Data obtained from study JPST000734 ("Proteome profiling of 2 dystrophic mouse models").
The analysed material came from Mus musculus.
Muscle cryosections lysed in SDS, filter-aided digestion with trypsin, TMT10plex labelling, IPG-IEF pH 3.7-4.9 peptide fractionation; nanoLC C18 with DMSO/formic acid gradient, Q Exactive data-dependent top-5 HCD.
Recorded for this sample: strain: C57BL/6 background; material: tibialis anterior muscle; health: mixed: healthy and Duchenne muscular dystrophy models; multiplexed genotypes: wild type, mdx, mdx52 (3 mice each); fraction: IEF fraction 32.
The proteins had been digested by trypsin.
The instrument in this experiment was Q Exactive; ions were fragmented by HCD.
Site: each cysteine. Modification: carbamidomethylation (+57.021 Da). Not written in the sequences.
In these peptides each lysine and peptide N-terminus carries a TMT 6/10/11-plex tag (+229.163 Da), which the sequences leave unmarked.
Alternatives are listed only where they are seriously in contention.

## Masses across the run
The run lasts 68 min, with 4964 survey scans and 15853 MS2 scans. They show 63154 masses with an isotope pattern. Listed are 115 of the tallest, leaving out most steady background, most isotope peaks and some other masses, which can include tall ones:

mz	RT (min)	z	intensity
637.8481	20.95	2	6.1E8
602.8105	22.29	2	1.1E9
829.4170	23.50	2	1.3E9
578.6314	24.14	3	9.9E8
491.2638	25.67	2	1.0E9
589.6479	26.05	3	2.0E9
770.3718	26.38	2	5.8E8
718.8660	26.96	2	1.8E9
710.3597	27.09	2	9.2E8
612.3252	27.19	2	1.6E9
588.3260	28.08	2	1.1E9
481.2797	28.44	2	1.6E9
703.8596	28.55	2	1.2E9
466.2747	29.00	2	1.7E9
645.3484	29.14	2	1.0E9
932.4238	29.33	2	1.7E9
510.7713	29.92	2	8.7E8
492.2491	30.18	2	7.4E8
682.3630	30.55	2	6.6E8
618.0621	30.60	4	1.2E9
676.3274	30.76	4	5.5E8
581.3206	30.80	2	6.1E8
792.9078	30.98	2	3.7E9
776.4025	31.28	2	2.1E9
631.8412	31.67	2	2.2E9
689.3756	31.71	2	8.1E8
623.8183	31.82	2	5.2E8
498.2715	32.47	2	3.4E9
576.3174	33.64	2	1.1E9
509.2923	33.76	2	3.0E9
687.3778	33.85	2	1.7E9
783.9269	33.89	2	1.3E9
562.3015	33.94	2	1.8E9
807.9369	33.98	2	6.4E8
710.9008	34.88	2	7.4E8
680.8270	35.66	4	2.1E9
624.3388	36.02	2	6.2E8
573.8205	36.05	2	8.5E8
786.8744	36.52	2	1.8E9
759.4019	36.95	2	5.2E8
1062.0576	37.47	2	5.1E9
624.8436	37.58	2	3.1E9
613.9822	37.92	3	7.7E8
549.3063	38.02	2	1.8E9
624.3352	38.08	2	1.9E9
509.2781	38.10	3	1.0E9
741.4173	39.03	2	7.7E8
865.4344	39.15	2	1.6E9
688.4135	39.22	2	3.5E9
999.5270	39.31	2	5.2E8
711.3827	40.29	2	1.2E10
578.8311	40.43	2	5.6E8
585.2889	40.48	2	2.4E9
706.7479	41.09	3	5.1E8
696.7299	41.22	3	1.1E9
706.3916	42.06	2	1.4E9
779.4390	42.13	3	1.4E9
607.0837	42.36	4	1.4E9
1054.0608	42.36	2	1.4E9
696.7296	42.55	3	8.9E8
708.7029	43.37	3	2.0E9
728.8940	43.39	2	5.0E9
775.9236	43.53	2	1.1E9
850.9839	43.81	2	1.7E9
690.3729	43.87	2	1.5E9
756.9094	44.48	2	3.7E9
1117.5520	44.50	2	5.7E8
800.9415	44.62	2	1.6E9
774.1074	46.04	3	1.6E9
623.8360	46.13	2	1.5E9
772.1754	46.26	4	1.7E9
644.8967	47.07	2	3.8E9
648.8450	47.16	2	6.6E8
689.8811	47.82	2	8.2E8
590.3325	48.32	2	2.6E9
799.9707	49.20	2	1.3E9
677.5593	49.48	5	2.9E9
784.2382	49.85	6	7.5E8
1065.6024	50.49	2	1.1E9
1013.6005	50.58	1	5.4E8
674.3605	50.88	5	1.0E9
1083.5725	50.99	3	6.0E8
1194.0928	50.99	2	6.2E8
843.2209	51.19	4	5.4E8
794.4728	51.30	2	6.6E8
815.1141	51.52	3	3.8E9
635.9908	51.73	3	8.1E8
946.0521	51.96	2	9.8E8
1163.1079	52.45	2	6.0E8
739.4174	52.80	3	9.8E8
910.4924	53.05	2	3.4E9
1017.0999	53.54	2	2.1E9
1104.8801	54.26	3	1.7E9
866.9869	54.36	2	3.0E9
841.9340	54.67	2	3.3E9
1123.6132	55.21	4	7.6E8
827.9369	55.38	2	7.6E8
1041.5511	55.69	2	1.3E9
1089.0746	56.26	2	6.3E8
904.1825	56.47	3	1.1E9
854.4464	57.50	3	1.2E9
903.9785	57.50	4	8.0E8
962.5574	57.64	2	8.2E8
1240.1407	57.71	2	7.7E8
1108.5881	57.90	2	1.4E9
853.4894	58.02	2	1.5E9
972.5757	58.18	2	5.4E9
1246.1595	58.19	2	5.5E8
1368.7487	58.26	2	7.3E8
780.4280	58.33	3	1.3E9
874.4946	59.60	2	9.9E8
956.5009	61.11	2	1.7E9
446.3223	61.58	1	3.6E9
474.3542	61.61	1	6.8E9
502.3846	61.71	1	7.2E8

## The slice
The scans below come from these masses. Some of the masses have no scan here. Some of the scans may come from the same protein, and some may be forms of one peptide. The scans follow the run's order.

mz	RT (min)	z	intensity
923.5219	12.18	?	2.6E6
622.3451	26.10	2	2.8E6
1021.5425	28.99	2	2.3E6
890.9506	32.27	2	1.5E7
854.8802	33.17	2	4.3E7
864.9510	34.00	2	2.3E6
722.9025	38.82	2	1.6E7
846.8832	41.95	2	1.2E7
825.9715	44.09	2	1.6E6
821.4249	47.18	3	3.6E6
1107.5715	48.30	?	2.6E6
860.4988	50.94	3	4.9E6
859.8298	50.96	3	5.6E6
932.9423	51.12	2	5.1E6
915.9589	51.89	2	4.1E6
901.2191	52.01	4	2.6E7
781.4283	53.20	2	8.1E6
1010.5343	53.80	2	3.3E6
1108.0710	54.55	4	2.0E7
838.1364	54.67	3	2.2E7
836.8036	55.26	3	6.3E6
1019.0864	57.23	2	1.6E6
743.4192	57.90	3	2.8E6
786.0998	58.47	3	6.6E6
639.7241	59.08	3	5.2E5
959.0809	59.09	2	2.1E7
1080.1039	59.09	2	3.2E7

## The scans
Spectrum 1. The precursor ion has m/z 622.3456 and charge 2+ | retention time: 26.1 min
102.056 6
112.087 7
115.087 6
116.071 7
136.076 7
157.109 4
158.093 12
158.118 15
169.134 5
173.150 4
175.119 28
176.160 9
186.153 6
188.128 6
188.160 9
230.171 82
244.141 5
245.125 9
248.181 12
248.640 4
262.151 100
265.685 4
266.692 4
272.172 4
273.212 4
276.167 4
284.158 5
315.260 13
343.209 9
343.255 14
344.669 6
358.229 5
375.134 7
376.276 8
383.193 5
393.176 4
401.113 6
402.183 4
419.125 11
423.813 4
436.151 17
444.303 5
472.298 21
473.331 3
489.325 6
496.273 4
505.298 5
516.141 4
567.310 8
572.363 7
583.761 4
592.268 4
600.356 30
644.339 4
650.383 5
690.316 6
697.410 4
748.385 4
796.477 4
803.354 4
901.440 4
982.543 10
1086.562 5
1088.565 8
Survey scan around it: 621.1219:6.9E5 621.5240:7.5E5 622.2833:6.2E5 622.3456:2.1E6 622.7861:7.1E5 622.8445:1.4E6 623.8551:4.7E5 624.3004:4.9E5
Leading candidate: IEQPVAN(deam)SR
Certainty: 0.99
Lower-ranked matches: none in contention
From: Isoform 3 of Titin (Ttn, A2ASS6-3)
Fragment ions:
262.151: y2
230.171: tag ion
600.356: b3
175.119: y1
472.298: b2
343.255: b1
315.260: a1
158.093: y1-NH3
982.543: b7
245.125: y2-NH3
112.087: imm(R-NH3)
572.363: a3
102.056: imm(E)
244.141: y2-H2O
383.193: PVAN(deam) internal
444.303: a2
796.477: b5
644.339: y6
697.410: b4
157.109: y1-H2O
901.440: y8

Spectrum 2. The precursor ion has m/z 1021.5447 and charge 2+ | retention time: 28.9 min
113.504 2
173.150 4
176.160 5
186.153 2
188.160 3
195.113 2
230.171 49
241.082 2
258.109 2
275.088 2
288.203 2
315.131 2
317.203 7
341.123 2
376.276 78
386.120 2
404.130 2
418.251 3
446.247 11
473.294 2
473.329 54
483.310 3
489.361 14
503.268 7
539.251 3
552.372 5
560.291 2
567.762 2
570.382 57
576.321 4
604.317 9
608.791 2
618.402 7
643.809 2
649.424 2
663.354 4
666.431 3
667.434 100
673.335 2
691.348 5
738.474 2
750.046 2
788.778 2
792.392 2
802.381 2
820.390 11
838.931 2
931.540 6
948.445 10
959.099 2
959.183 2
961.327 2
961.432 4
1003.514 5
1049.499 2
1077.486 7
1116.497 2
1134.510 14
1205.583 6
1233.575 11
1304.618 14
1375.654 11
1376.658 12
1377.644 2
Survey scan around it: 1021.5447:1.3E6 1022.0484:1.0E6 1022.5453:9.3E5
Leading candidate: SEGTSEQEGVAAPPPK
Certainty: 0.99
Lower-ranked matches: none in contention
From: Phosphatidylinositol 3,4,5-trisphosphate 5-phosphatase 2 (Inppl1, Q6P549)
Fragment ions:
667.434: y4
376.276: y1
570.382: y3
473.329: y2
230.171: tag ion
1304.618: b11
1134.510: b9
1376.658: b12 isotope
446.247: b2
820.390: b6
1233.575: b10
1375.654: b12
948.445: b7
604.317: b4
1077.486: b8
317.203: b1
503.268: b3
1205.583: a10
552.372: y3-H2O
691.348: b5
663.354: a5
576.321: a4
483.310: y8^2
418.251: a2
195.113: PP internal
792.392: a6
673.335: b5-H2O
802.381: b6-H2O
315.131: QEG internal
1116.497: b9-H2O
738.474: y5
1049.499: a8
649.424: y4-H2O
258.109: EQ internal

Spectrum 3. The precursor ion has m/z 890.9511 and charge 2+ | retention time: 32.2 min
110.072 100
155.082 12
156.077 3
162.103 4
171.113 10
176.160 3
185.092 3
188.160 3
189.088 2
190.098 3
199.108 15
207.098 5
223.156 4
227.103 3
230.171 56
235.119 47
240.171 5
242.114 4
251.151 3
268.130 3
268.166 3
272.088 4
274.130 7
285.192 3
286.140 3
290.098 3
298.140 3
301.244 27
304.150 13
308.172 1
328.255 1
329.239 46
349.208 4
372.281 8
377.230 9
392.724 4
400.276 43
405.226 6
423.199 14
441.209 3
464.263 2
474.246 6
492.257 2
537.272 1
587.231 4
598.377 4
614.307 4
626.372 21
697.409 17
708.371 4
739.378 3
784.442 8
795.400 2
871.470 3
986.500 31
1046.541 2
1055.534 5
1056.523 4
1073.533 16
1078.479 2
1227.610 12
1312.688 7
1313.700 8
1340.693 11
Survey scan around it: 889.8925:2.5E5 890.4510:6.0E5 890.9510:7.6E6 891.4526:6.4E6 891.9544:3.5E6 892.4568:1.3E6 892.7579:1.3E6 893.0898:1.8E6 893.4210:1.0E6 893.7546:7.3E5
Leading candidate: VAPEASSDSPGLHPTS
Certainty: 0.99
Lower-ranked matches: none in contention
From: Mitochondrial tRNA-specific 2-thiouridylase 1 (Trmu, Q9DAT5)
Fragment ions:
110.072: imm(H)
230.171: tag ion
235.119: HP internal
329.239: b1
400.276: b2
986.500: b8
301.244: a1
626.372: b4
697.409: b5
1073.533: b9
199.108: PT internal
423.199: y4-H2O
304.150: y3
155.082: PG internal
1227.610: b11
1340.693: b12
171.113: GL internal
784.442: b6
372.281: a2
1313.700: a12 isotope
1312.688: a12
405.226: PGLH internal
207.098: y2
242.114: SPG internal
708.371: y7
272.088: SSD-H2O internal
223.156: LH-CO internal
598.377: a4
587.231: PEASSD internal
871.470: b7
227.103: PE internal
441.209: y4
298.140: APE internal
251.151: LH internal
739.378: b13^2
286.140: y3-H2O
268.166: PGL internal
185.092: SP internal
290.098: SSD internal
189.088: y2-H2O
795.400: y8
308.172: GLH internal

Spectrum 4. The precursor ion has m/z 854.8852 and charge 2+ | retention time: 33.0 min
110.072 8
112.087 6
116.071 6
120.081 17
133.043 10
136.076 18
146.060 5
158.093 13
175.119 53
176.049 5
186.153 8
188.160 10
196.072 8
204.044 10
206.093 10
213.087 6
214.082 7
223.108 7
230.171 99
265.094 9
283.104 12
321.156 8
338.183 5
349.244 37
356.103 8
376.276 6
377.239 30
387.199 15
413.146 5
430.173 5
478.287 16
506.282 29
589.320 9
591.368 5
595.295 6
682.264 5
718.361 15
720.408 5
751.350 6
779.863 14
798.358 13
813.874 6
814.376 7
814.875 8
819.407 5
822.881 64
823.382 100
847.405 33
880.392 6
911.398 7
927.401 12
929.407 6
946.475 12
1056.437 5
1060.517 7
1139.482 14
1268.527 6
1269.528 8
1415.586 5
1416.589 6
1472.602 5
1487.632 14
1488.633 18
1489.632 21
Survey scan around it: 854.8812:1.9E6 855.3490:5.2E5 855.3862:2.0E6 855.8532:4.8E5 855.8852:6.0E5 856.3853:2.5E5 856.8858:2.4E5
Leading candidate: FEM(ox)EEVNCSYR
Certainty: 0.99
Lower-ranked matches: none in contention
From: Isoform 3 of Titin (Ttn, A2ASS6-3)
Fragment ions:
823.382: parent-CH4SO^2 isotope
230.171: tag ion
822.881: parent-CH4SO^2
175.119: y1
349.244: a1
847.405: b5-CH4SO
377.239: b1
506.282: b2
136.076: imm(Y)
120.081: imm(F)
478.287: a2
718.361: b4-CH4SO
1139.482: y9-CH4SO
798.358: y6
158.093: y1-NH3
927.401: y7
946.475: b6-CH4SO
133.043: imm(C(cam))
589.320: b3-CH4SO
1269.528: y10-CH4SO isotope
321.156: y2-NH3
1060.517: b7-CH4SO
911.398: b5
1268.527: y10-CH4SO
112.087: imm(R-NH3)
1056.437: y8
338.183: y2
682.264: y5-NH3

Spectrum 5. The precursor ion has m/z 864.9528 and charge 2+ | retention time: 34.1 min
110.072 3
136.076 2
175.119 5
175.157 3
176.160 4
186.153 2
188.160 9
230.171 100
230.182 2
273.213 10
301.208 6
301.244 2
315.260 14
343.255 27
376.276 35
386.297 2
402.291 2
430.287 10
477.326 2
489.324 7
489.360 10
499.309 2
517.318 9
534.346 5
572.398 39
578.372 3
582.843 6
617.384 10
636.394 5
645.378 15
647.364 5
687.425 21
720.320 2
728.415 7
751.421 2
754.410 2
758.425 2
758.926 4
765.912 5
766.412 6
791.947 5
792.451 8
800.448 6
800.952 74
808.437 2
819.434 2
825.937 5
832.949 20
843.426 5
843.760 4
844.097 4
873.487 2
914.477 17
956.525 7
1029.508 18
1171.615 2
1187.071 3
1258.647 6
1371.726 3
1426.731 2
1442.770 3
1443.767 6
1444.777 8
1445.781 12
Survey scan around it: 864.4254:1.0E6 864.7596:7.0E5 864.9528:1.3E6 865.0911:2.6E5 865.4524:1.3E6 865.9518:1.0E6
Leading candidate: LSSQM(ox)ADDM(ox)LK
Certainty: 0.99
Lower-ranked matches: none in contention
From: 2-amino-3-ketobutyrate coenzyme A ligase, mitochondrial (Gcat, O88986)
Fragment ions:
230.171: tag ion
572.398: y3-CH4SO
376.276: y1
343.255: b1
687.425: y4-CH4SO
832.949: parent-CH4SO^2
1029.508: b8-CH4SO
914.477: b7-CH4SO
645.378: b4
315.260: a1
617.384: a4
489.360: y2
430.287: b2
517.318: b3
728.415: b5-CH4SO
489.324: a3
636.394: y3
499.309: b3-H2O
873.487: y6-CH4SO
402.291: a2
751.421: y4

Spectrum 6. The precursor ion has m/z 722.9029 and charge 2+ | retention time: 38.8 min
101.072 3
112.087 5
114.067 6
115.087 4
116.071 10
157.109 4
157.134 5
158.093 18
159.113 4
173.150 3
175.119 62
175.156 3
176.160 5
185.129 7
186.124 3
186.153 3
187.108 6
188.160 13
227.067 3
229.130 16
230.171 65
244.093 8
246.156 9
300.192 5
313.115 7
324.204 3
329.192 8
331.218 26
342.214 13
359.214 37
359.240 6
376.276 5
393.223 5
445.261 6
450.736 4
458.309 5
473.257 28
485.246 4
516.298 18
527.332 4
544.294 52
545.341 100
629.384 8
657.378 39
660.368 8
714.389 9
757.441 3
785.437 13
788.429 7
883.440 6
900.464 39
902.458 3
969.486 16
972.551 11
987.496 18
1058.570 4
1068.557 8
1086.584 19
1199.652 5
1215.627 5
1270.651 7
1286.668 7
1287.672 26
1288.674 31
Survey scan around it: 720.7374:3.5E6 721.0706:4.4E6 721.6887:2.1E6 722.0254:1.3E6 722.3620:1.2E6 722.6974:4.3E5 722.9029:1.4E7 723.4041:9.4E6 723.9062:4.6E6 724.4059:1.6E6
Leading candidate: ENALQDSVLAR
Certainty: 0.99
Lower-ranked matches: none in contention
From: Utrophin (Utrn, E9Q6R7)
Fragment ions:
545.341: y5
230.171: tag ion
175.119: y1
544.294: b3
900.464: b6
657.378: b4
359.214: b1
473.257: b2
331.218: a1
158.093: y1-NH3
516.298: a3
987.496: b7
229.130: y2-NH3
969.486: b7-H2O
342.214: y3-NH3
785.437: b5
972.551: y9
246.156: y2
714.389: parent-NH3^2
244.093: QD internal
629.384: a4
660.368: y6
1068.557: b8-H2O
185.129: AL internal
788.429: y7
445.261: a2
359.240: y3
187.108: SV internal
883.440: b6-NH3
1199.652: b9
300.192: SVL internal
157.134: AL-CO internal
112.087: imm(R-NH3)
458.309: y4
157.109: y1-H2O
527.332: y5-H2O
159.113: SV-CO internal
101.072: imm(Q)
757.441: a5

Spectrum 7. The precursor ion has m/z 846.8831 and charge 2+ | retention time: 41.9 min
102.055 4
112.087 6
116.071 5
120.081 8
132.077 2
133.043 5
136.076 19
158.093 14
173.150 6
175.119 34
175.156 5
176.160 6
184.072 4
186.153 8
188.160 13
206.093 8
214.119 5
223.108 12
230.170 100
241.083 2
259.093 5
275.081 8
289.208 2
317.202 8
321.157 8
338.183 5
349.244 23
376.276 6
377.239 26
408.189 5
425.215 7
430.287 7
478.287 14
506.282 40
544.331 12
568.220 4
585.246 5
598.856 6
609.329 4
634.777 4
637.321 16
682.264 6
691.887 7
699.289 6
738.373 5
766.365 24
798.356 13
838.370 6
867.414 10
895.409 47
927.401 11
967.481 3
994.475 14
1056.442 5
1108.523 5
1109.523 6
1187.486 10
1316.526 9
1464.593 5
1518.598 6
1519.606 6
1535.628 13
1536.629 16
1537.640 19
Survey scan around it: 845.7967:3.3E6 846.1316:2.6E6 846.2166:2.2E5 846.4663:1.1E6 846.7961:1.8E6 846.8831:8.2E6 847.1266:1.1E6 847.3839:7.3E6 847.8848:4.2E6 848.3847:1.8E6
Compared with scan 4, this peptide measures about 16.00 Da lighter. Recurring here: scan 4's b1, b2, y1, y2, y6, y7 and y8. Moved by the same mass: scan 4's b5 to 895.409.
Leading candidate: FEMEEVNCSYR
Certainty: 0.99
Lower-ranked matches: none in contention
From: Isoform 3 of Titin (Ttn, A2ASS6-3)
Fragment ions:
230.170: tag ion
895.409: b5
506.282: b2
175.119: y1
377.239: b1
766.365: b4
349.244: a1
136.076: imm(Y)
637.321: b3
158.093: y1-NH3
994.475: b6
478.287: a2
798.356: y6
927.401: y7
1187.486: y9
867.414: a5
1316.526: y10
321.157: y2-NH3
275.081: NC internal
120.081: imm(F)
425.215: y3
1109.523: b7 isotope
699.289: y5
112.087: imm(R-NH3)
682.264: y5-NH3
838.370: parent-NH3^2
1108.523: b7
408.189: y3-NH3
338.183: y2
1056.442: y8
259.093: EE internal
585.246: y4
738.373: a4
214.119: VN internal
133.043: imm(C(cam))
568.220: y4-NH3
609.329: a3
102.055: imm(E)
241.083: EE-H2O internal

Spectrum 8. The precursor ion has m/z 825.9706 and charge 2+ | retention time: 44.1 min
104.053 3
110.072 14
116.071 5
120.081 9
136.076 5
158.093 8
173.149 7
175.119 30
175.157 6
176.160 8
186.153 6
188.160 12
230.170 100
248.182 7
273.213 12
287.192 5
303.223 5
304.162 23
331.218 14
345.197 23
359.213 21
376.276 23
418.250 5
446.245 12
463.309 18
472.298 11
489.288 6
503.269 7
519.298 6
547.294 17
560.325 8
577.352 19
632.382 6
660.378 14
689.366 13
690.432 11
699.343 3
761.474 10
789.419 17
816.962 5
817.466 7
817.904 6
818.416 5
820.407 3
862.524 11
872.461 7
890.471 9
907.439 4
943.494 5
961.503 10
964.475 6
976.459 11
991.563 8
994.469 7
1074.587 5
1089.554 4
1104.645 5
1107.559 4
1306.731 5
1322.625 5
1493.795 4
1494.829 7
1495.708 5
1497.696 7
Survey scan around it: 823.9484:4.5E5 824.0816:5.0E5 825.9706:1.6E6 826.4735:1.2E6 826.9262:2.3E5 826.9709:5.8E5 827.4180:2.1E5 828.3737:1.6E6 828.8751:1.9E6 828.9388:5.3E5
Leading candidate: DTTLETALNSK
Certainty: 0.99
Lower-ranked matches: none in contention
From: SWI/SNF-related matrix-associated actin-dependent regulator of chromatin subfamily A member 2 (Smarca2, Q6DIC0)
Fragment ions:
230.170: tag ion
376.276: y1
345.197: b1
577.352: y3
463.309: y2
547.294: b3
789.419: b5
660.378: b4
446.245: b2
690.432: y4
862.524: y6
961.503: b7
761.474: y5
890.471: b6
560.325: y3-NH3
991.563: y7
817.466: parent-NH3^2
872.461: b6-H2O
519.298: a3
632.382: a4
1306.731: y10
943.494: b7-H2O
816.962: parent-H2O^2
1104.645: y8
418.250: a2
1074.587: b8
Apparently also in the isolation window: TGTAEMSSILEER, 2+, precursor 826.92. Ions: y1 175.119, y2 304.162, b3 489.288, b5 689.366, b6 820.407, b7 907.439, y8 964.475, b8 994.469, b9 1107.559, y12 1322.625

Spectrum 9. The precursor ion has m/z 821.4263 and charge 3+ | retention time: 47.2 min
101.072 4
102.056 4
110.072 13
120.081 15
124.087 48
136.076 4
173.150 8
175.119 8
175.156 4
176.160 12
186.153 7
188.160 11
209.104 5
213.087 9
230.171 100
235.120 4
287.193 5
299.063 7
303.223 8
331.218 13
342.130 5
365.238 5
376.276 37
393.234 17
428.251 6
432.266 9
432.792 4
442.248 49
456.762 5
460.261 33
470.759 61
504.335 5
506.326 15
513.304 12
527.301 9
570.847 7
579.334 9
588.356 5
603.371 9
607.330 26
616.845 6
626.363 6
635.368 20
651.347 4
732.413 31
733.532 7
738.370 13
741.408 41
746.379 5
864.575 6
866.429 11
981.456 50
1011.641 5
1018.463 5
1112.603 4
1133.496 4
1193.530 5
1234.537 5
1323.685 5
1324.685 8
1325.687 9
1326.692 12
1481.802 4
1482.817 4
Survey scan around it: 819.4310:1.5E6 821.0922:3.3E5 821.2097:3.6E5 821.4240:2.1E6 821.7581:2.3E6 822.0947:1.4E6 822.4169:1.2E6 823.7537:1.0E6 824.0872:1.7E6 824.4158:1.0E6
Leading candidate: TEFMQDPDEEFMKK
Certainty: 0.99
Lower-ranked matches: none in contention
From: PDZ and LIM domain protein 7 (Pdlim7, Q3TJD7)
Fragment ions:
230.171: tag ion
981.456: b6
442.248: b2-H2O
741.408: y8^2
376.276: y1
460.261: b2
607.330: b3
635.368: y6^2
120.081: imm(F)
506.326: y4^2
738.370: b4
331.218: b1
866.429: b5
213.087: DP internal
579.334: a3
432.266: a2
303.223: a1
733.532: y2
570.847: y5^2
626.363: y6-H2O^2
864.575: y3
342.130: PDE internal
1193.530: b8
1011.641: y4
102.056: imm(E)
1482.817: y8 isotope
1481.802: y8
432.792: y3^2
101.072: imm(Q)

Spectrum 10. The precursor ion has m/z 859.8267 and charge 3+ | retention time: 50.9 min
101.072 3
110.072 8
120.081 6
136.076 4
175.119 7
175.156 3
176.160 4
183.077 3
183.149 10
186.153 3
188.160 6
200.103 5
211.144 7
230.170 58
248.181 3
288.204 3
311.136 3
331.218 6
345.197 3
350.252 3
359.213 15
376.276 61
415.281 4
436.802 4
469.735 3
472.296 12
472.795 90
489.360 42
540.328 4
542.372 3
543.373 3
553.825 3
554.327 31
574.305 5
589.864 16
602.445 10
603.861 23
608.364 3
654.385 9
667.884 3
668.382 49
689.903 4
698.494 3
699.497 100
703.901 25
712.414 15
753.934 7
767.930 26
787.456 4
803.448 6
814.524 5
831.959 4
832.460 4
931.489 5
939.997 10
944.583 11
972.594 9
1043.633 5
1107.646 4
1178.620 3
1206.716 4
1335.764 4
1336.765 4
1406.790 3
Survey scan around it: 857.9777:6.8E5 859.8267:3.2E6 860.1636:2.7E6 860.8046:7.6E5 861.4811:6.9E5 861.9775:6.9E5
Leading candidate: EIKDYVEAQAGTDPLLK
Certainty: 0.90
Lower-ranked matches: none in contention
From: Guanine nucleotide-binding protein G(I)/G(S)/G(O) subunit gamma-T2 (Gngt2, Q61017)
Fragment ions:
699.497: y4
472.795: b4^2
376.276: y1
230.170: tag ion
668.382: b7^2
489.360: y2
554.327: b5^2
767.930: b9^2
703.901: b8^2
603.861: b6^2
359.213: b1
472.296: b2
944.583: b4
183.149: PL-CO internal
602.445: y3
939.997: b13^2
972.594: y7
211.144: PL internal
331.218: a1
803.448: b10^2
931.489: b13-NH3^2
814.524: y5
200.103: AQ internal
1043.633: y8
1336.765: b7 isotope
832.460: b11^2 isotope
415.281: b3^2
1335.764: b7
1206.716: b6
136.076: imm(Y)
831.959: b11^2
1107.646: b5
101.072: imm(Q)
350.252: y4^2
1406.790: b8

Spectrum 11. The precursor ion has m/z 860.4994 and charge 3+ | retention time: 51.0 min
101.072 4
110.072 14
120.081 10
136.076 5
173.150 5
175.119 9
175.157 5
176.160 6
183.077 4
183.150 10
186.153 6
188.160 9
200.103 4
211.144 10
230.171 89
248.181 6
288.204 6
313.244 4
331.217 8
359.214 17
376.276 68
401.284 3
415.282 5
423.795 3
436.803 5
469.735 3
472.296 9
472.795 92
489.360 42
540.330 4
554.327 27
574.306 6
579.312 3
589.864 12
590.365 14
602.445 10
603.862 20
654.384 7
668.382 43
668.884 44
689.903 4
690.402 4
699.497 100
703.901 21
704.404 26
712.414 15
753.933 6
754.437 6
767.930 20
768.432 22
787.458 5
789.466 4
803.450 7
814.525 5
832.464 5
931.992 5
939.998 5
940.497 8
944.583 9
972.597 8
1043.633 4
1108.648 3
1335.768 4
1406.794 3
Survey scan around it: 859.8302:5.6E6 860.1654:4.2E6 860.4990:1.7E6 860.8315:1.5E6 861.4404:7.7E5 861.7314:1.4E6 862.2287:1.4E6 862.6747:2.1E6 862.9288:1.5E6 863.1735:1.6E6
Leading candidate: EIKDYVEAQAGTDPLLK picked at isotope +2
Certainty: 0.99
Lower-ranked matches: none in contention
From: Guanine nucleotide-binding protein G(I)/G(S)/G(O) subunit gamma-T2 (Gngt2, Q61017)
Fragment ions:
699.497: y4
472.795: b4^2
230.171: tag ion
376.276: y1
668.884: b7^2 isotope
668.382: b7^2
489.360: y2
554.327: b5^2
704.404: b8^2 isotope
768.432: b9^2 isotope
703.901: b8^2
603.862: b6^2
767.930: b9^2
359.214: b1
211.144: PL internal
183.150: PL-CO internal
602.445: y3
944.583: b4
472.296: b2
331.217: a1
940.497: b13^2 isotope
972.597: y7
803.450: b10^2
814.525: y5
136.076: imm(Y)
415.282: b3^2
939.998: b13^2
1335.768: b7
101.072: imm(Q)
200.103: AQ internal
1043.633: y8
1406.794: b8

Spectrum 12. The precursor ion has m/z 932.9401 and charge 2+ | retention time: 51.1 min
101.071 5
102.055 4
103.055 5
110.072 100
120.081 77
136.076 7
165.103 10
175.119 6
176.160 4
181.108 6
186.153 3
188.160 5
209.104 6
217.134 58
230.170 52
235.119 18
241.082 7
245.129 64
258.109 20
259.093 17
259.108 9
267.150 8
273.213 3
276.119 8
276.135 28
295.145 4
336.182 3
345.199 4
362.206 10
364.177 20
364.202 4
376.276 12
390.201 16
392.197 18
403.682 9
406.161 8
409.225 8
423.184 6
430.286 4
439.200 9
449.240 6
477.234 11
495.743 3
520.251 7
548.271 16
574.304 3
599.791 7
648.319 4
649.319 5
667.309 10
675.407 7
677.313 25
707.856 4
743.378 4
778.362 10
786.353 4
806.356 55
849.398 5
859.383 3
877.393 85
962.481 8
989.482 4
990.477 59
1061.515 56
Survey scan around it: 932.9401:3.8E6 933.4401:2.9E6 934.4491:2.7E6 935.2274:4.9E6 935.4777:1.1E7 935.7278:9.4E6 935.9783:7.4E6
Leading candidate: CSAEEALAHPFFQE
Certainty: 0.99
Lower-ranked matches: none in contention
From: Phosphorylase b kinase gamma catalytic chain, skeletal muscle/heart isoform (Phkg1, P07934)
Fragment ions:
110.072: imm(H)
877.393: b6
120.081: imm(F)
245.129: PF internal
990.477: b7
217.134: PF-CO internal
1061.515: b8
806.356: b5
230.170: tag ion
276.135: FQ internal
677.313: b4
258.109: y2-H2O
392.197: PFF internal
235.119: HP internal
259.093: y2-NH3
548.271: b3
390.201: b1
477.234: b2
667.309: y5
362.206: a1
778.362: a5
267.150: FF-CO internal
406.161: y3-NH3
276.119: y2
962.481: a7
599.791: b9^2
423.184: y3
209.104: AH internal
181.108: AH-CO internal
449.240: a2
649.319: a4
849.398: a6
101.071: imm(Q)
102.055: imm(E)
786.353: y6-H2O
648.319: b10^2
295.145: FF internal
859.383: b6-H2O

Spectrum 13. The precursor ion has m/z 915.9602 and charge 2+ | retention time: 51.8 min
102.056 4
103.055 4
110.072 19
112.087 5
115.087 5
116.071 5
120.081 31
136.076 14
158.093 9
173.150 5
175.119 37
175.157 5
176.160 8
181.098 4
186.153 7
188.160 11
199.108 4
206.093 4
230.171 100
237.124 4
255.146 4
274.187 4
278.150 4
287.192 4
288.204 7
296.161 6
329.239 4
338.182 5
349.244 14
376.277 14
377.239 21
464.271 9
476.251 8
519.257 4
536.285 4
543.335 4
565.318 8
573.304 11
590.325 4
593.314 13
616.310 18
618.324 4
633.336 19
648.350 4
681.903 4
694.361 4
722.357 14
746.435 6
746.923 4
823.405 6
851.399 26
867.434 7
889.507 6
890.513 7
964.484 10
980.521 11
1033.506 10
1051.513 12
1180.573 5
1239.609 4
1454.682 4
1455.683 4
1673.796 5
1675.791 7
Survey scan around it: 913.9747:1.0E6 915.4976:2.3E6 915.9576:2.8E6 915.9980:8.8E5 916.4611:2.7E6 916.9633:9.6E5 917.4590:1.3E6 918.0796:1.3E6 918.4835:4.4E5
Leading candidate: FSEEEISFPPTYR
Certainty: 0.99
Lower-ranked matches: none in contention
From: Phosphatidylinositol 3,4,5-trisphosphate 5-phosphatase 2 (Inppl1, Q6P549)
Fragment ions:
230.171: tag ion
175.119: y1
120.081: imm(F)
851.399: b5
377.239: b1
633.336: y5
616.310: y5-NH3
136.076: imm(Y)
349.244: a1
722.357: b4
593.314: b3
1051.513: b7
980.521: y8
964.484: b6
1033.506: b7-H2O
464.271: b2
158.093: y1-NH3
565.318: a3
867.434: y7
296.161: PPT internal
823.405: a5
1180.573: b8-H2O
112.087: imm(R-NH3)
338.182: y2
278.150: PPT-H2O internal
1455.683: y12 isotope
519.257: y4-NH3
694.361: a4
199.108: PT internal
1454.682: y12
536.285: y4
181.098: PT-H2O internal
102.056: imm(E)

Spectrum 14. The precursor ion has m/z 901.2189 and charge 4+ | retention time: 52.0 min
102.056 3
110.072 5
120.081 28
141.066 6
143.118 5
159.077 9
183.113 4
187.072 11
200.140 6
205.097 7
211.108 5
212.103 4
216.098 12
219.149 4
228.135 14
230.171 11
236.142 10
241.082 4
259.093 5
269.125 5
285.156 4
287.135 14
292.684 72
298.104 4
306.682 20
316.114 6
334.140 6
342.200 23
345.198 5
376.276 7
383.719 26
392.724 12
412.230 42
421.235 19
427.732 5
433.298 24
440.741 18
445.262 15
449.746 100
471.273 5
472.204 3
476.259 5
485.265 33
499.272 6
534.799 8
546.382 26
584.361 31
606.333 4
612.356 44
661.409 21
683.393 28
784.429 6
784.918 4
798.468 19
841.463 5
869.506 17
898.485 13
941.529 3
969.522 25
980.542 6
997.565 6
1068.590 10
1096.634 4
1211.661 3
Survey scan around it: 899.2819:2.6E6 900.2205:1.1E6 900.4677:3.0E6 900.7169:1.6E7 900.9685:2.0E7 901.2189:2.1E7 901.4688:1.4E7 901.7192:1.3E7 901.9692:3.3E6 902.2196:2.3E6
Leading candidate: VISQPDQTLEILMSELDPAVMDQFYMK picked at isotope +2
Certainty: 0.25
Lower-ranked matches: SFRMEECAPGGCLMELCIQLSIIMLGK (prob. 0.05); something unlisted (prob. 0.70)
More than one sequence is compatible with the scan.
From: S-adenosylmethionine decarboxylase proenzyme 1 (Amd1, P0DMN7) (or a close relative), if the peptide is right
Fragment ions for the leading candidate:
120.081: imm(F)
869.506: b6
230.171: tag ion
376.276: y1
997.565: b7
980.542: b7-NH3
1211.661: b9
102.056: imm(E)

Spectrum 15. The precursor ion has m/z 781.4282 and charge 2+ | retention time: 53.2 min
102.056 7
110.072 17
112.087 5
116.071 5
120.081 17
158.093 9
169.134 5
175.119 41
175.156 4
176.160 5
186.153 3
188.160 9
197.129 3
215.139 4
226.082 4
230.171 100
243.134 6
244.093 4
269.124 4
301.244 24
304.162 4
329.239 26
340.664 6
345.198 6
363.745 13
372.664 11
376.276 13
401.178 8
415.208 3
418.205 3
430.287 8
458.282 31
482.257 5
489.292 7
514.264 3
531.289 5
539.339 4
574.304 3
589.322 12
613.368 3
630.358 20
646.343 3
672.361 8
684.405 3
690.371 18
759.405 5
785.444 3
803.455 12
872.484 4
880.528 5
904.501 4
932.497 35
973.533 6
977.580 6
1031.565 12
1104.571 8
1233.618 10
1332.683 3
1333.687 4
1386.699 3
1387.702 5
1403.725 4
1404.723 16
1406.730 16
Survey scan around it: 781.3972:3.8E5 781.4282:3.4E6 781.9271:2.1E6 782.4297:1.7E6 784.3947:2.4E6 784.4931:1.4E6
Leading candidate: VEMTLEVLNER
Certainty: 0.99
Lower-ranked matches: none in contention
From: Myoferlin (Myof, Q69ZN7)
Fragment ions:
230.171: tag ion
175.119: y1
932.497: b6
458.282: b2
329.239: b1
301.244: a1
630.358: y5
690.371: b4
1031.565: b7
803.455: b5
589.322: b3
1233.618: y10
158.093: y1-NH3
401.178: y3-NH3
672.361: b4-H2O
430.287: a2
1104.571: y9
102.056: imm(E)
973.533: y8
243.134: LE internal
112.087: imm(R-NH3)
531.289: y4
759.405: y6
872.484: y7
304.162: y2
226.082: NE-H2O internal
904.501: a6
244.093: NE internal
215.139: TL internal
785.444: b5-H2O
197.129: TL-H2O internal
514.264: y4-NH3
418.205: y3

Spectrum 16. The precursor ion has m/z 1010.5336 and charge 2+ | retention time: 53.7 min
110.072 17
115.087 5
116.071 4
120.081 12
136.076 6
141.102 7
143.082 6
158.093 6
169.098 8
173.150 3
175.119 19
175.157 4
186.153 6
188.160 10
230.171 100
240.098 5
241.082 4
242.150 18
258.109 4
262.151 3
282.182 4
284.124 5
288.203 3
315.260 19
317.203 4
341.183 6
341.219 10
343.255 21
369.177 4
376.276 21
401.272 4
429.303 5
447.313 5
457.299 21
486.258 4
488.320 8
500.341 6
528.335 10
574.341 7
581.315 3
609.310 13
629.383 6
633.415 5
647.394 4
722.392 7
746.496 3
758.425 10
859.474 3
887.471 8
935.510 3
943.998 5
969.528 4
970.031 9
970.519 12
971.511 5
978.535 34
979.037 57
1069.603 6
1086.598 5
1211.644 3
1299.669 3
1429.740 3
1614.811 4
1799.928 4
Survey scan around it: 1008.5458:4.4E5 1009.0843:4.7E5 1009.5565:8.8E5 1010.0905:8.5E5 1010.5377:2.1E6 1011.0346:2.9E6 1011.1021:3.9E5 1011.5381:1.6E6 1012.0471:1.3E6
Leading candidate: LNATEEM(ox)LQQELLSR
Certainty: 0.99
Lower-ranked matches: none in contention
From: Liprin-beta-1 (Ppfibp1, Q8C8U0)
Fragment ions:
230.171: tag ion
979.037: parent-CH4SO^2 isotope
978.535: parent-CH4SO^2
343.255: b1
457.299: b2
315.260: a1
175.119: y1
528.335: b3
758.425: b5
887.471: b6
488.320: y4
500.341: a3
158.093: y1-NH3
1069.603: y9-CH4SO
629.383: b4
429.303: a2
859.474: a6
1211.644: b9-CH4SO
262.151: y2

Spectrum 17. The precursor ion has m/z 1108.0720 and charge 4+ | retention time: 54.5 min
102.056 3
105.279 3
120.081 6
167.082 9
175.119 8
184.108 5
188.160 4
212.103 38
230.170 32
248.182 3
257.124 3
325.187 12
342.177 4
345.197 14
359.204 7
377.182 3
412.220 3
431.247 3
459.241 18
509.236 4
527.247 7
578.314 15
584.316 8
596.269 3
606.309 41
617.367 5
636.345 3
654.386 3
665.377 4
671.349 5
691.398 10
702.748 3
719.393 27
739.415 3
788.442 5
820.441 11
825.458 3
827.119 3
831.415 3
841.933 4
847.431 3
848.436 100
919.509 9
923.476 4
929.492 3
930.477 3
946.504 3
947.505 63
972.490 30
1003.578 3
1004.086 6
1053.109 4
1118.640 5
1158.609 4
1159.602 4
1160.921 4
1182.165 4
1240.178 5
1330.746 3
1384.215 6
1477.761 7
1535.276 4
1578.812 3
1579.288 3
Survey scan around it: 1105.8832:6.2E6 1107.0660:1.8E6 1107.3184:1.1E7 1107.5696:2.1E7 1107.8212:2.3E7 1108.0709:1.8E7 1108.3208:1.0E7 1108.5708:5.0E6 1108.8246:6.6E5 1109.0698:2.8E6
Leading candidate: DNFLEVPNLSDSVCEDEEVKATFKPGFSPQPSR picked at isotope +3
Certainty: 0.99
Lower-ranked matches: none in contention
From: Protein phosphatase 1 regulatory subunit 3A (Ppp1r3a, Q99MR9)
Fragment ions:
848.436: b5
947.505: b6
606.309: b3
212.103: PN internal
230.170: tag ion
972.490: y9
719.393: b4
459.241: b2
578.314: a3
345.197: b1
325.187: PNL internal
820.441: a5
691.398: a4
919.509: a6
584.316: y5
175.119: y1
359.204: y3
527.247: PNLSD internal
1384.215: y20^2
1004.086: y14^2 isotope
120.081: imm(F)
788.442: y17^3
671.349: y6
184.108: PN-CO internal
342.177: y3-NH3
1182.165: y17^2
665.377: y10^2
1053.109: y15^2
1158.609: b8
412.220: PNLS internal
431.247: a2
929.492: b6-H2O
102.056: imm(E)
1003.578: y14^2
831.415: b5-NH3
930.477: b6-NH3

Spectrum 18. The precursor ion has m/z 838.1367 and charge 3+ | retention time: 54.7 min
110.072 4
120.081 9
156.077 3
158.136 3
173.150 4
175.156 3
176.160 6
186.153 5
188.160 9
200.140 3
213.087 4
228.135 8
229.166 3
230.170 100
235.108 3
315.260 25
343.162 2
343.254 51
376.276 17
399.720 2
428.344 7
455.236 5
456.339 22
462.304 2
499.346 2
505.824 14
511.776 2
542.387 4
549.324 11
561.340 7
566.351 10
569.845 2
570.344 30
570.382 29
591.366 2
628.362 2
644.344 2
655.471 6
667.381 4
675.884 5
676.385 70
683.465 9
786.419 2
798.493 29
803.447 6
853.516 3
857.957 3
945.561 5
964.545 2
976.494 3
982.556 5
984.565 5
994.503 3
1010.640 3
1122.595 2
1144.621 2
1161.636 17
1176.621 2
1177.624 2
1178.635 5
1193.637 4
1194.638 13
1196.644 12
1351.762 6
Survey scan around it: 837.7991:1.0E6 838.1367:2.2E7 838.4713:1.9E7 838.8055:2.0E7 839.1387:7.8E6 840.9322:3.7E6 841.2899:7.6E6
Leading candidate: LINIDFTDPDESKW(kyn)K
Certainty: 0.90
Lower-ranked matches: none in contention
From: Prolyl endopeptidase (Prep, Q9QUR6)
Fragment ions:
230.170: tag ion
676.385: y7^2
343.254: b1
570.344: y5^2
798.493: b5
570.382: b3
315.260: a1
456.339: b2
376.276: y1
1161.636: b8
505.824: y4^2
549.324: y2-NH3
566.351: y2
683.465: b4
120.081: imm(F)
228.135: IN internal
561.340: y5-H2O^2
428.344: a2
1351.762: y7
655.471: a4
945.561: b6
542.387: a3
213.087: DP internal
667.381: y7-H2O^2
200.140: IN-CO internal
1010.640: y4
857.957: y10^2
976.494: PDESKW(kyn) internal
786.419: PDESK internal
462.304: y3^2
343.162: NID internal

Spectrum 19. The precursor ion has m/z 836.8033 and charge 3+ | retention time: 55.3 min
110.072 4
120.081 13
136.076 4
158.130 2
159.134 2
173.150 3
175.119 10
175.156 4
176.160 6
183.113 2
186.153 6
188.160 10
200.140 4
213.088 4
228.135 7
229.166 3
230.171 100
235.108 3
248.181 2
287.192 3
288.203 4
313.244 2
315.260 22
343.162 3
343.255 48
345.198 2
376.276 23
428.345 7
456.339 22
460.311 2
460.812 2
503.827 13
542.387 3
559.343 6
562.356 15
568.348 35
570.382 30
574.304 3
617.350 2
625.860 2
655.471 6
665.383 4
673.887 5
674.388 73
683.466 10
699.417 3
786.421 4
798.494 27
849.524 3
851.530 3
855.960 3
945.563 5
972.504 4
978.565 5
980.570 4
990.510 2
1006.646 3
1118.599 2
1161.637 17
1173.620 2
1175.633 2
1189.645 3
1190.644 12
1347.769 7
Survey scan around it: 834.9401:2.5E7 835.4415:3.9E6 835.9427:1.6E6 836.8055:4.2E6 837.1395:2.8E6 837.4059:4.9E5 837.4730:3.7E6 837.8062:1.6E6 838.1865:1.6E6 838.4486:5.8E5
Against scan 18, the neutral mass is about 4.00 Da lighter. The peaks in common include that scan's b1, b2, b3, b4, b5, b6, b8 and y1. Moved by the same mass, divided by the ion's charge: that scan's y2 to 562.356, y3^2 to 460.311, y4 to 1006.646, y4^2 to 503.827, y5^2 to 568.348.
Leading candidate: LINIDFTDPDESKWK
Certainty: 0.99
Lower-ranked matches: none in contention
From: Prolyl endopeptidase (Prep, Q9QUR6)
Fragment ions:
230.171: tag ion
674.388: y7^2
343.255: b1
568.348: y5^2
570.382: b3
798.494: b5
376.276: y1
315.260: a1
456.339: b2
1161.637: b8
562.356: y2
120.081: imm(F)
503.827: y4^2
683.466: b4
428.345: a2
228.135: IN internal
1347.769: y7
655.471: a4
559.343: y5-H2O^2
945.563: b6
972.504: PDESKW internal
200.140: IN-CO internal
786.421: PDESK internal
665.383: y7-H2O^2
213.088: DP internal
542.387: a3
855.960: y10^2
1006.646: y4
343.162: NID internal
625.860: y6^2
460.812: y3^2 isotope
460.311: y3^2
617.350: y6-NH3^2

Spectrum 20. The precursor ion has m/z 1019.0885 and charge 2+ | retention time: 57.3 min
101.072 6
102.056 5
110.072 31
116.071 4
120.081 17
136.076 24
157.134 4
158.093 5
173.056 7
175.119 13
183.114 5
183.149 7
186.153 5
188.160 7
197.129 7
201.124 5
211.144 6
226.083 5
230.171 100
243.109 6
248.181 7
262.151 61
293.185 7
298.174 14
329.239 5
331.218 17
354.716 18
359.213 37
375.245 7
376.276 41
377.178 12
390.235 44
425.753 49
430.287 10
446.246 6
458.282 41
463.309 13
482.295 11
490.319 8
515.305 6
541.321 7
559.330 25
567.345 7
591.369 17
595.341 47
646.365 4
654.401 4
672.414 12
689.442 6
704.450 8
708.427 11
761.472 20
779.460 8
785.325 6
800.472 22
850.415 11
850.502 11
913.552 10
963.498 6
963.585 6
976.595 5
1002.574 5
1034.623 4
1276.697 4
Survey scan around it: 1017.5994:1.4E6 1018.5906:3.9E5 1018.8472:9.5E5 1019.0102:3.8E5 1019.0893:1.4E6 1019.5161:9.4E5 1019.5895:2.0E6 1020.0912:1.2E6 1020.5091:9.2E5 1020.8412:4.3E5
Leading candidate: EVTLQLFTDGITNK
Certainty: 0.99
Lower-ranked matches: none in contention
From: Ethanolamine kinase 1 (Etnk1, Q9D4V0)
Fragment ions:
230.171: tag ion
458.282: b2
376.276: y1
359.213: b1
559.330: b3
800.472: b5
761.472: y5
120.081: imm(F)
591.369: y3
331.218: a1
672.414: b4
913.552: b6
430.287: a2
704.450: y4
490.319: y2
541.321: b3-H2O
101.072: imm(Q)
102.056: imm(E)
654.401: b4-H2O
1276.697: b9

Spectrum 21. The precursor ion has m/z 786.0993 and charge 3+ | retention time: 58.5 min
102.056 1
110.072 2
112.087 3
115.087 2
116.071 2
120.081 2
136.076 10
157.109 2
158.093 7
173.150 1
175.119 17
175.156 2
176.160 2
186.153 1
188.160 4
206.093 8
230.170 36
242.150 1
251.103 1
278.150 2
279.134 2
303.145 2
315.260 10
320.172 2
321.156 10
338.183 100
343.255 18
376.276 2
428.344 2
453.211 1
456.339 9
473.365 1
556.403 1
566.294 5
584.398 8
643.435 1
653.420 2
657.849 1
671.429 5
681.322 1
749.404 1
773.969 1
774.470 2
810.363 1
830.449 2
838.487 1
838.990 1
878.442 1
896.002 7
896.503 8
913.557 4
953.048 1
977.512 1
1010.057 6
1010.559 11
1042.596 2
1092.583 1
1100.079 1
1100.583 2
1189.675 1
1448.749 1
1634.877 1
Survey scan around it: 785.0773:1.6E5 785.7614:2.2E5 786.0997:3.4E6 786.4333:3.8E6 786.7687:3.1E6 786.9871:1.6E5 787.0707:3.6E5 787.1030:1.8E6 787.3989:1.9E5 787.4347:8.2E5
Leading candidate: LLQSLEEFKEDIDYR
Certainty: 0.99
Lower-ranked matches: none in contention
From: Transcription elongation factor A protein-like 7 (Tceal7, A3KGA4)
Fragment ions:
338.183: y2
230.170: tag ion
343.255: b1
175.119: y1
1010.559: b13^2 isotope
315.260: a1
321.156: y2-NH3
136.076: imm(Y)
456.339: b2
896.503: b11^2 isotope
584.398: b3
158.093: y1-NH3
896.002: b11^2
1010.057: b13^2
671.429: b4
566.294: y4
913.557: b6
112.087: imm(R-NH3)
120.081: imm(F)
1042.596: b7
157.109: y1-H2O
320.172: y2-H2O
653.420: b4-H2O
428.344: a2
774.470: b9^2 isotope
838.990: b10^2 isotope
102.056: imm(E)
242.150: LQ internal
773.969: b9^2
643.435: a4
556.403: a3
749.404: FKED internal
838.487: b10^2
878.442: y12-NH3^2
681.322: y5
657.849: y8^2
1189.675: b8
810.363: y6
453.211: y3

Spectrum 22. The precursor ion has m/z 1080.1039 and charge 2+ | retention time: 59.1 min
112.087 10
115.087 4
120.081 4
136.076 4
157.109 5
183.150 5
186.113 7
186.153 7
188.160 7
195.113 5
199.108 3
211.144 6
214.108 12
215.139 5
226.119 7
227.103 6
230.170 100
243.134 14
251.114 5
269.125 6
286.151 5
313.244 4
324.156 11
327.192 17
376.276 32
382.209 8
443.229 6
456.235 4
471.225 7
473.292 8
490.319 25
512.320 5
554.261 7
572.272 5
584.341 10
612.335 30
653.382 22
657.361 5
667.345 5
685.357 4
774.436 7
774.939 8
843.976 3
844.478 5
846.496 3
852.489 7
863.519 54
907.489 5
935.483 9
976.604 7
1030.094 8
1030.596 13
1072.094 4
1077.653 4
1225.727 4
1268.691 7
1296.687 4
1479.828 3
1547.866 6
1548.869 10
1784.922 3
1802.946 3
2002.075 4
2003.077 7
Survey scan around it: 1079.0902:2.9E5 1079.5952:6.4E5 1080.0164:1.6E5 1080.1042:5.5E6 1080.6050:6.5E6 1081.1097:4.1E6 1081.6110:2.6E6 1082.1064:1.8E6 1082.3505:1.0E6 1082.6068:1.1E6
Leading candidate: not identified

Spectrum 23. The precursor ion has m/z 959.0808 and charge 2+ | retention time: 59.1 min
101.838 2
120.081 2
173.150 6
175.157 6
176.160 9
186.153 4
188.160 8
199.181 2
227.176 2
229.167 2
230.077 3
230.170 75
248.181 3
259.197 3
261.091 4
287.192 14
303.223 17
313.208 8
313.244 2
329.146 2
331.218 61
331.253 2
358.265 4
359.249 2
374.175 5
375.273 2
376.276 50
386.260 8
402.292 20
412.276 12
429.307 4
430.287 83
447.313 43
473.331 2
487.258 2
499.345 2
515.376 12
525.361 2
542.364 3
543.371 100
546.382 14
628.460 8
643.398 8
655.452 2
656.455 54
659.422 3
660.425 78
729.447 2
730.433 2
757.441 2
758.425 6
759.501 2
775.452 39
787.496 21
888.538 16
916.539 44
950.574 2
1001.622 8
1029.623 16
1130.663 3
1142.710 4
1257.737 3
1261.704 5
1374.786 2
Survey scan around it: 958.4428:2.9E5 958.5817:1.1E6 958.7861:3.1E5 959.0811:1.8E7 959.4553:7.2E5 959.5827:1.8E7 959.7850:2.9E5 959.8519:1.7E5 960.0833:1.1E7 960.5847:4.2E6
Leading candidate: TVLIMELIN(deam)NVAK
Certainty: 0.99
Lower-ranked matches: none in contention
From: ATP synthase F(1) complex catalytic subunit beta, mitochondrial (Atp5f1b, P56480)
Fragment ions:
543.371: b3
430.287: b2
660.425: y4
230.170: tag ion
331.218: b1
656.455: b4
376.276: y1
916.539: b6
447.313: y2
775.452: y5
787.496: b5
402.292: a2
303.223: a1
1029.623: b7
888.538: y6
546.382: y3
515.376: a3
412.276: b2-H2O
643.398: y4-NH3
628.460: a4
1001.622: y7
758.425: y5-NH3
1261.704: y9
374.175: IME internal
261.091: ME internal
1142.710: b8
358.265: y1-H2O
1257.737: b9
1130.663: y8
230.077: N(deam)N internal
525.361: b3-H2O
1374.786: y10
487.258: LIME internal
950.574: parent-NH3^2
227.176: LI internal
359.249: y1-NH3
329.146: N(deam)NV internal
759.501: a5
199.181: LI-CO internal

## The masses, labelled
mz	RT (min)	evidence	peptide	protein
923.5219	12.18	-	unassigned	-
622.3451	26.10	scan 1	IEQPVAN(deam)SR	Ttn
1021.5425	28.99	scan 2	SEGTSEQEGVAAPPPK	Inppl1
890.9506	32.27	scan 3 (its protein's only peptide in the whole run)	VAPEASSDSPGLHPTS	Trmu (rests on one peptide)
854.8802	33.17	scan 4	FEM(ox)EEVNCSYR	Ttn
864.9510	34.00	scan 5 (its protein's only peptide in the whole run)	LSSQM(ox)ADDM(ox)LK	Gcat (rests on one peptide)
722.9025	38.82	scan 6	ENALQDSVLAR	Utrn
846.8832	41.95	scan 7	FEMEEVNCSYR	Ttn
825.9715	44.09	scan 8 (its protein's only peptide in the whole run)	DTTLETALNSK	Smarca2 (rests on one peptide)
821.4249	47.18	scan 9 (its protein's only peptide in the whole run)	TEFMQDPDEEFMKK	Pdlim7 (rests on one peptide)
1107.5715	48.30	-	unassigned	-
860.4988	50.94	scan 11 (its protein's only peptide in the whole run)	EIKDYVEAQAGTDPLLK picked at isotope +2	Gngt2 (rests on one peptide)
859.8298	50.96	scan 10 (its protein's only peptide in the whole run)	EIKDYVEAQAGTDPLLK	Gngt2 (rests on one peptide)
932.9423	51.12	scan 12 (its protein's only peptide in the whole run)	CSAEEALAHPFFQE	Phkg1 (rests on one peptide)
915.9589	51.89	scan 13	FSEEEISFPPTYR	Inppl1
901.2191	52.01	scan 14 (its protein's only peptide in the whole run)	VISQPDQTLEILMSELDPAVMDQFYMK picked at isotope +2 (only a guess)	Amd1 (or a close relative), if the peptide is right (rests on one peptide)
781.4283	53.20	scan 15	VEMTLEVLNER	Myof
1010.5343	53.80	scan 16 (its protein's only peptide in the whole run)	LNATEEM(ox)LQQELLSR	Ppfibp1 (rests on one peptide)
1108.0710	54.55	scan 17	DNFLEVPNLSDSVCEDEEVKATFKPGFSPQPSR picked at isotope +3	Ppp1r3a
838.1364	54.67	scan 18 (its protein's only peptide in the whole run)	LINIDFTDPDESKW(kyn)K	Prep (rests on one peptide)
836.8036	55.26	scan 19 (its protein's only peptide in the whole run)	LINIDFTDPDESKWK	Prep (rests on one peptide)
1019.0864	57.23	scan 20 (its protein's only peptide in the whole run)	EVTLQLFTDGITNK	Etnk1 (rests on one peptide)
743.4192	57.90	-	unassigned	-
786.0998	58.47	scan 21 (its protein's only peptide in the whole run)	LLQSLEEFKEDIDYR	Tceal7 (rests on one peptide)
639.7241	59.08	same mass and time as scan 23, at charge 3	TVLIMELIN(deam)NVAK	Atp5f1b
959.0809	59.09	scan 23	TVLIMELIN(deam)NVAK	Atp5f1b
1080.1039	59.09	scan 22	unassigned	-

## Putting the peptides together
- Scans 1, 4 and 7: 2 peptides of Isoform 3 of Titin (Ttn, A2ASS6-3). These scans cover residues 4161-4171 and 4905-4913 of its 5508 residues.
- Scans 2 and 13: 2 peptides of Phosphatidylinositol 3,4,5-trisphosphate 5-phosphatase 2 (Inppl1, Q6P549). These scans cover residues 651-663 and 964-979 of its 1257 residues.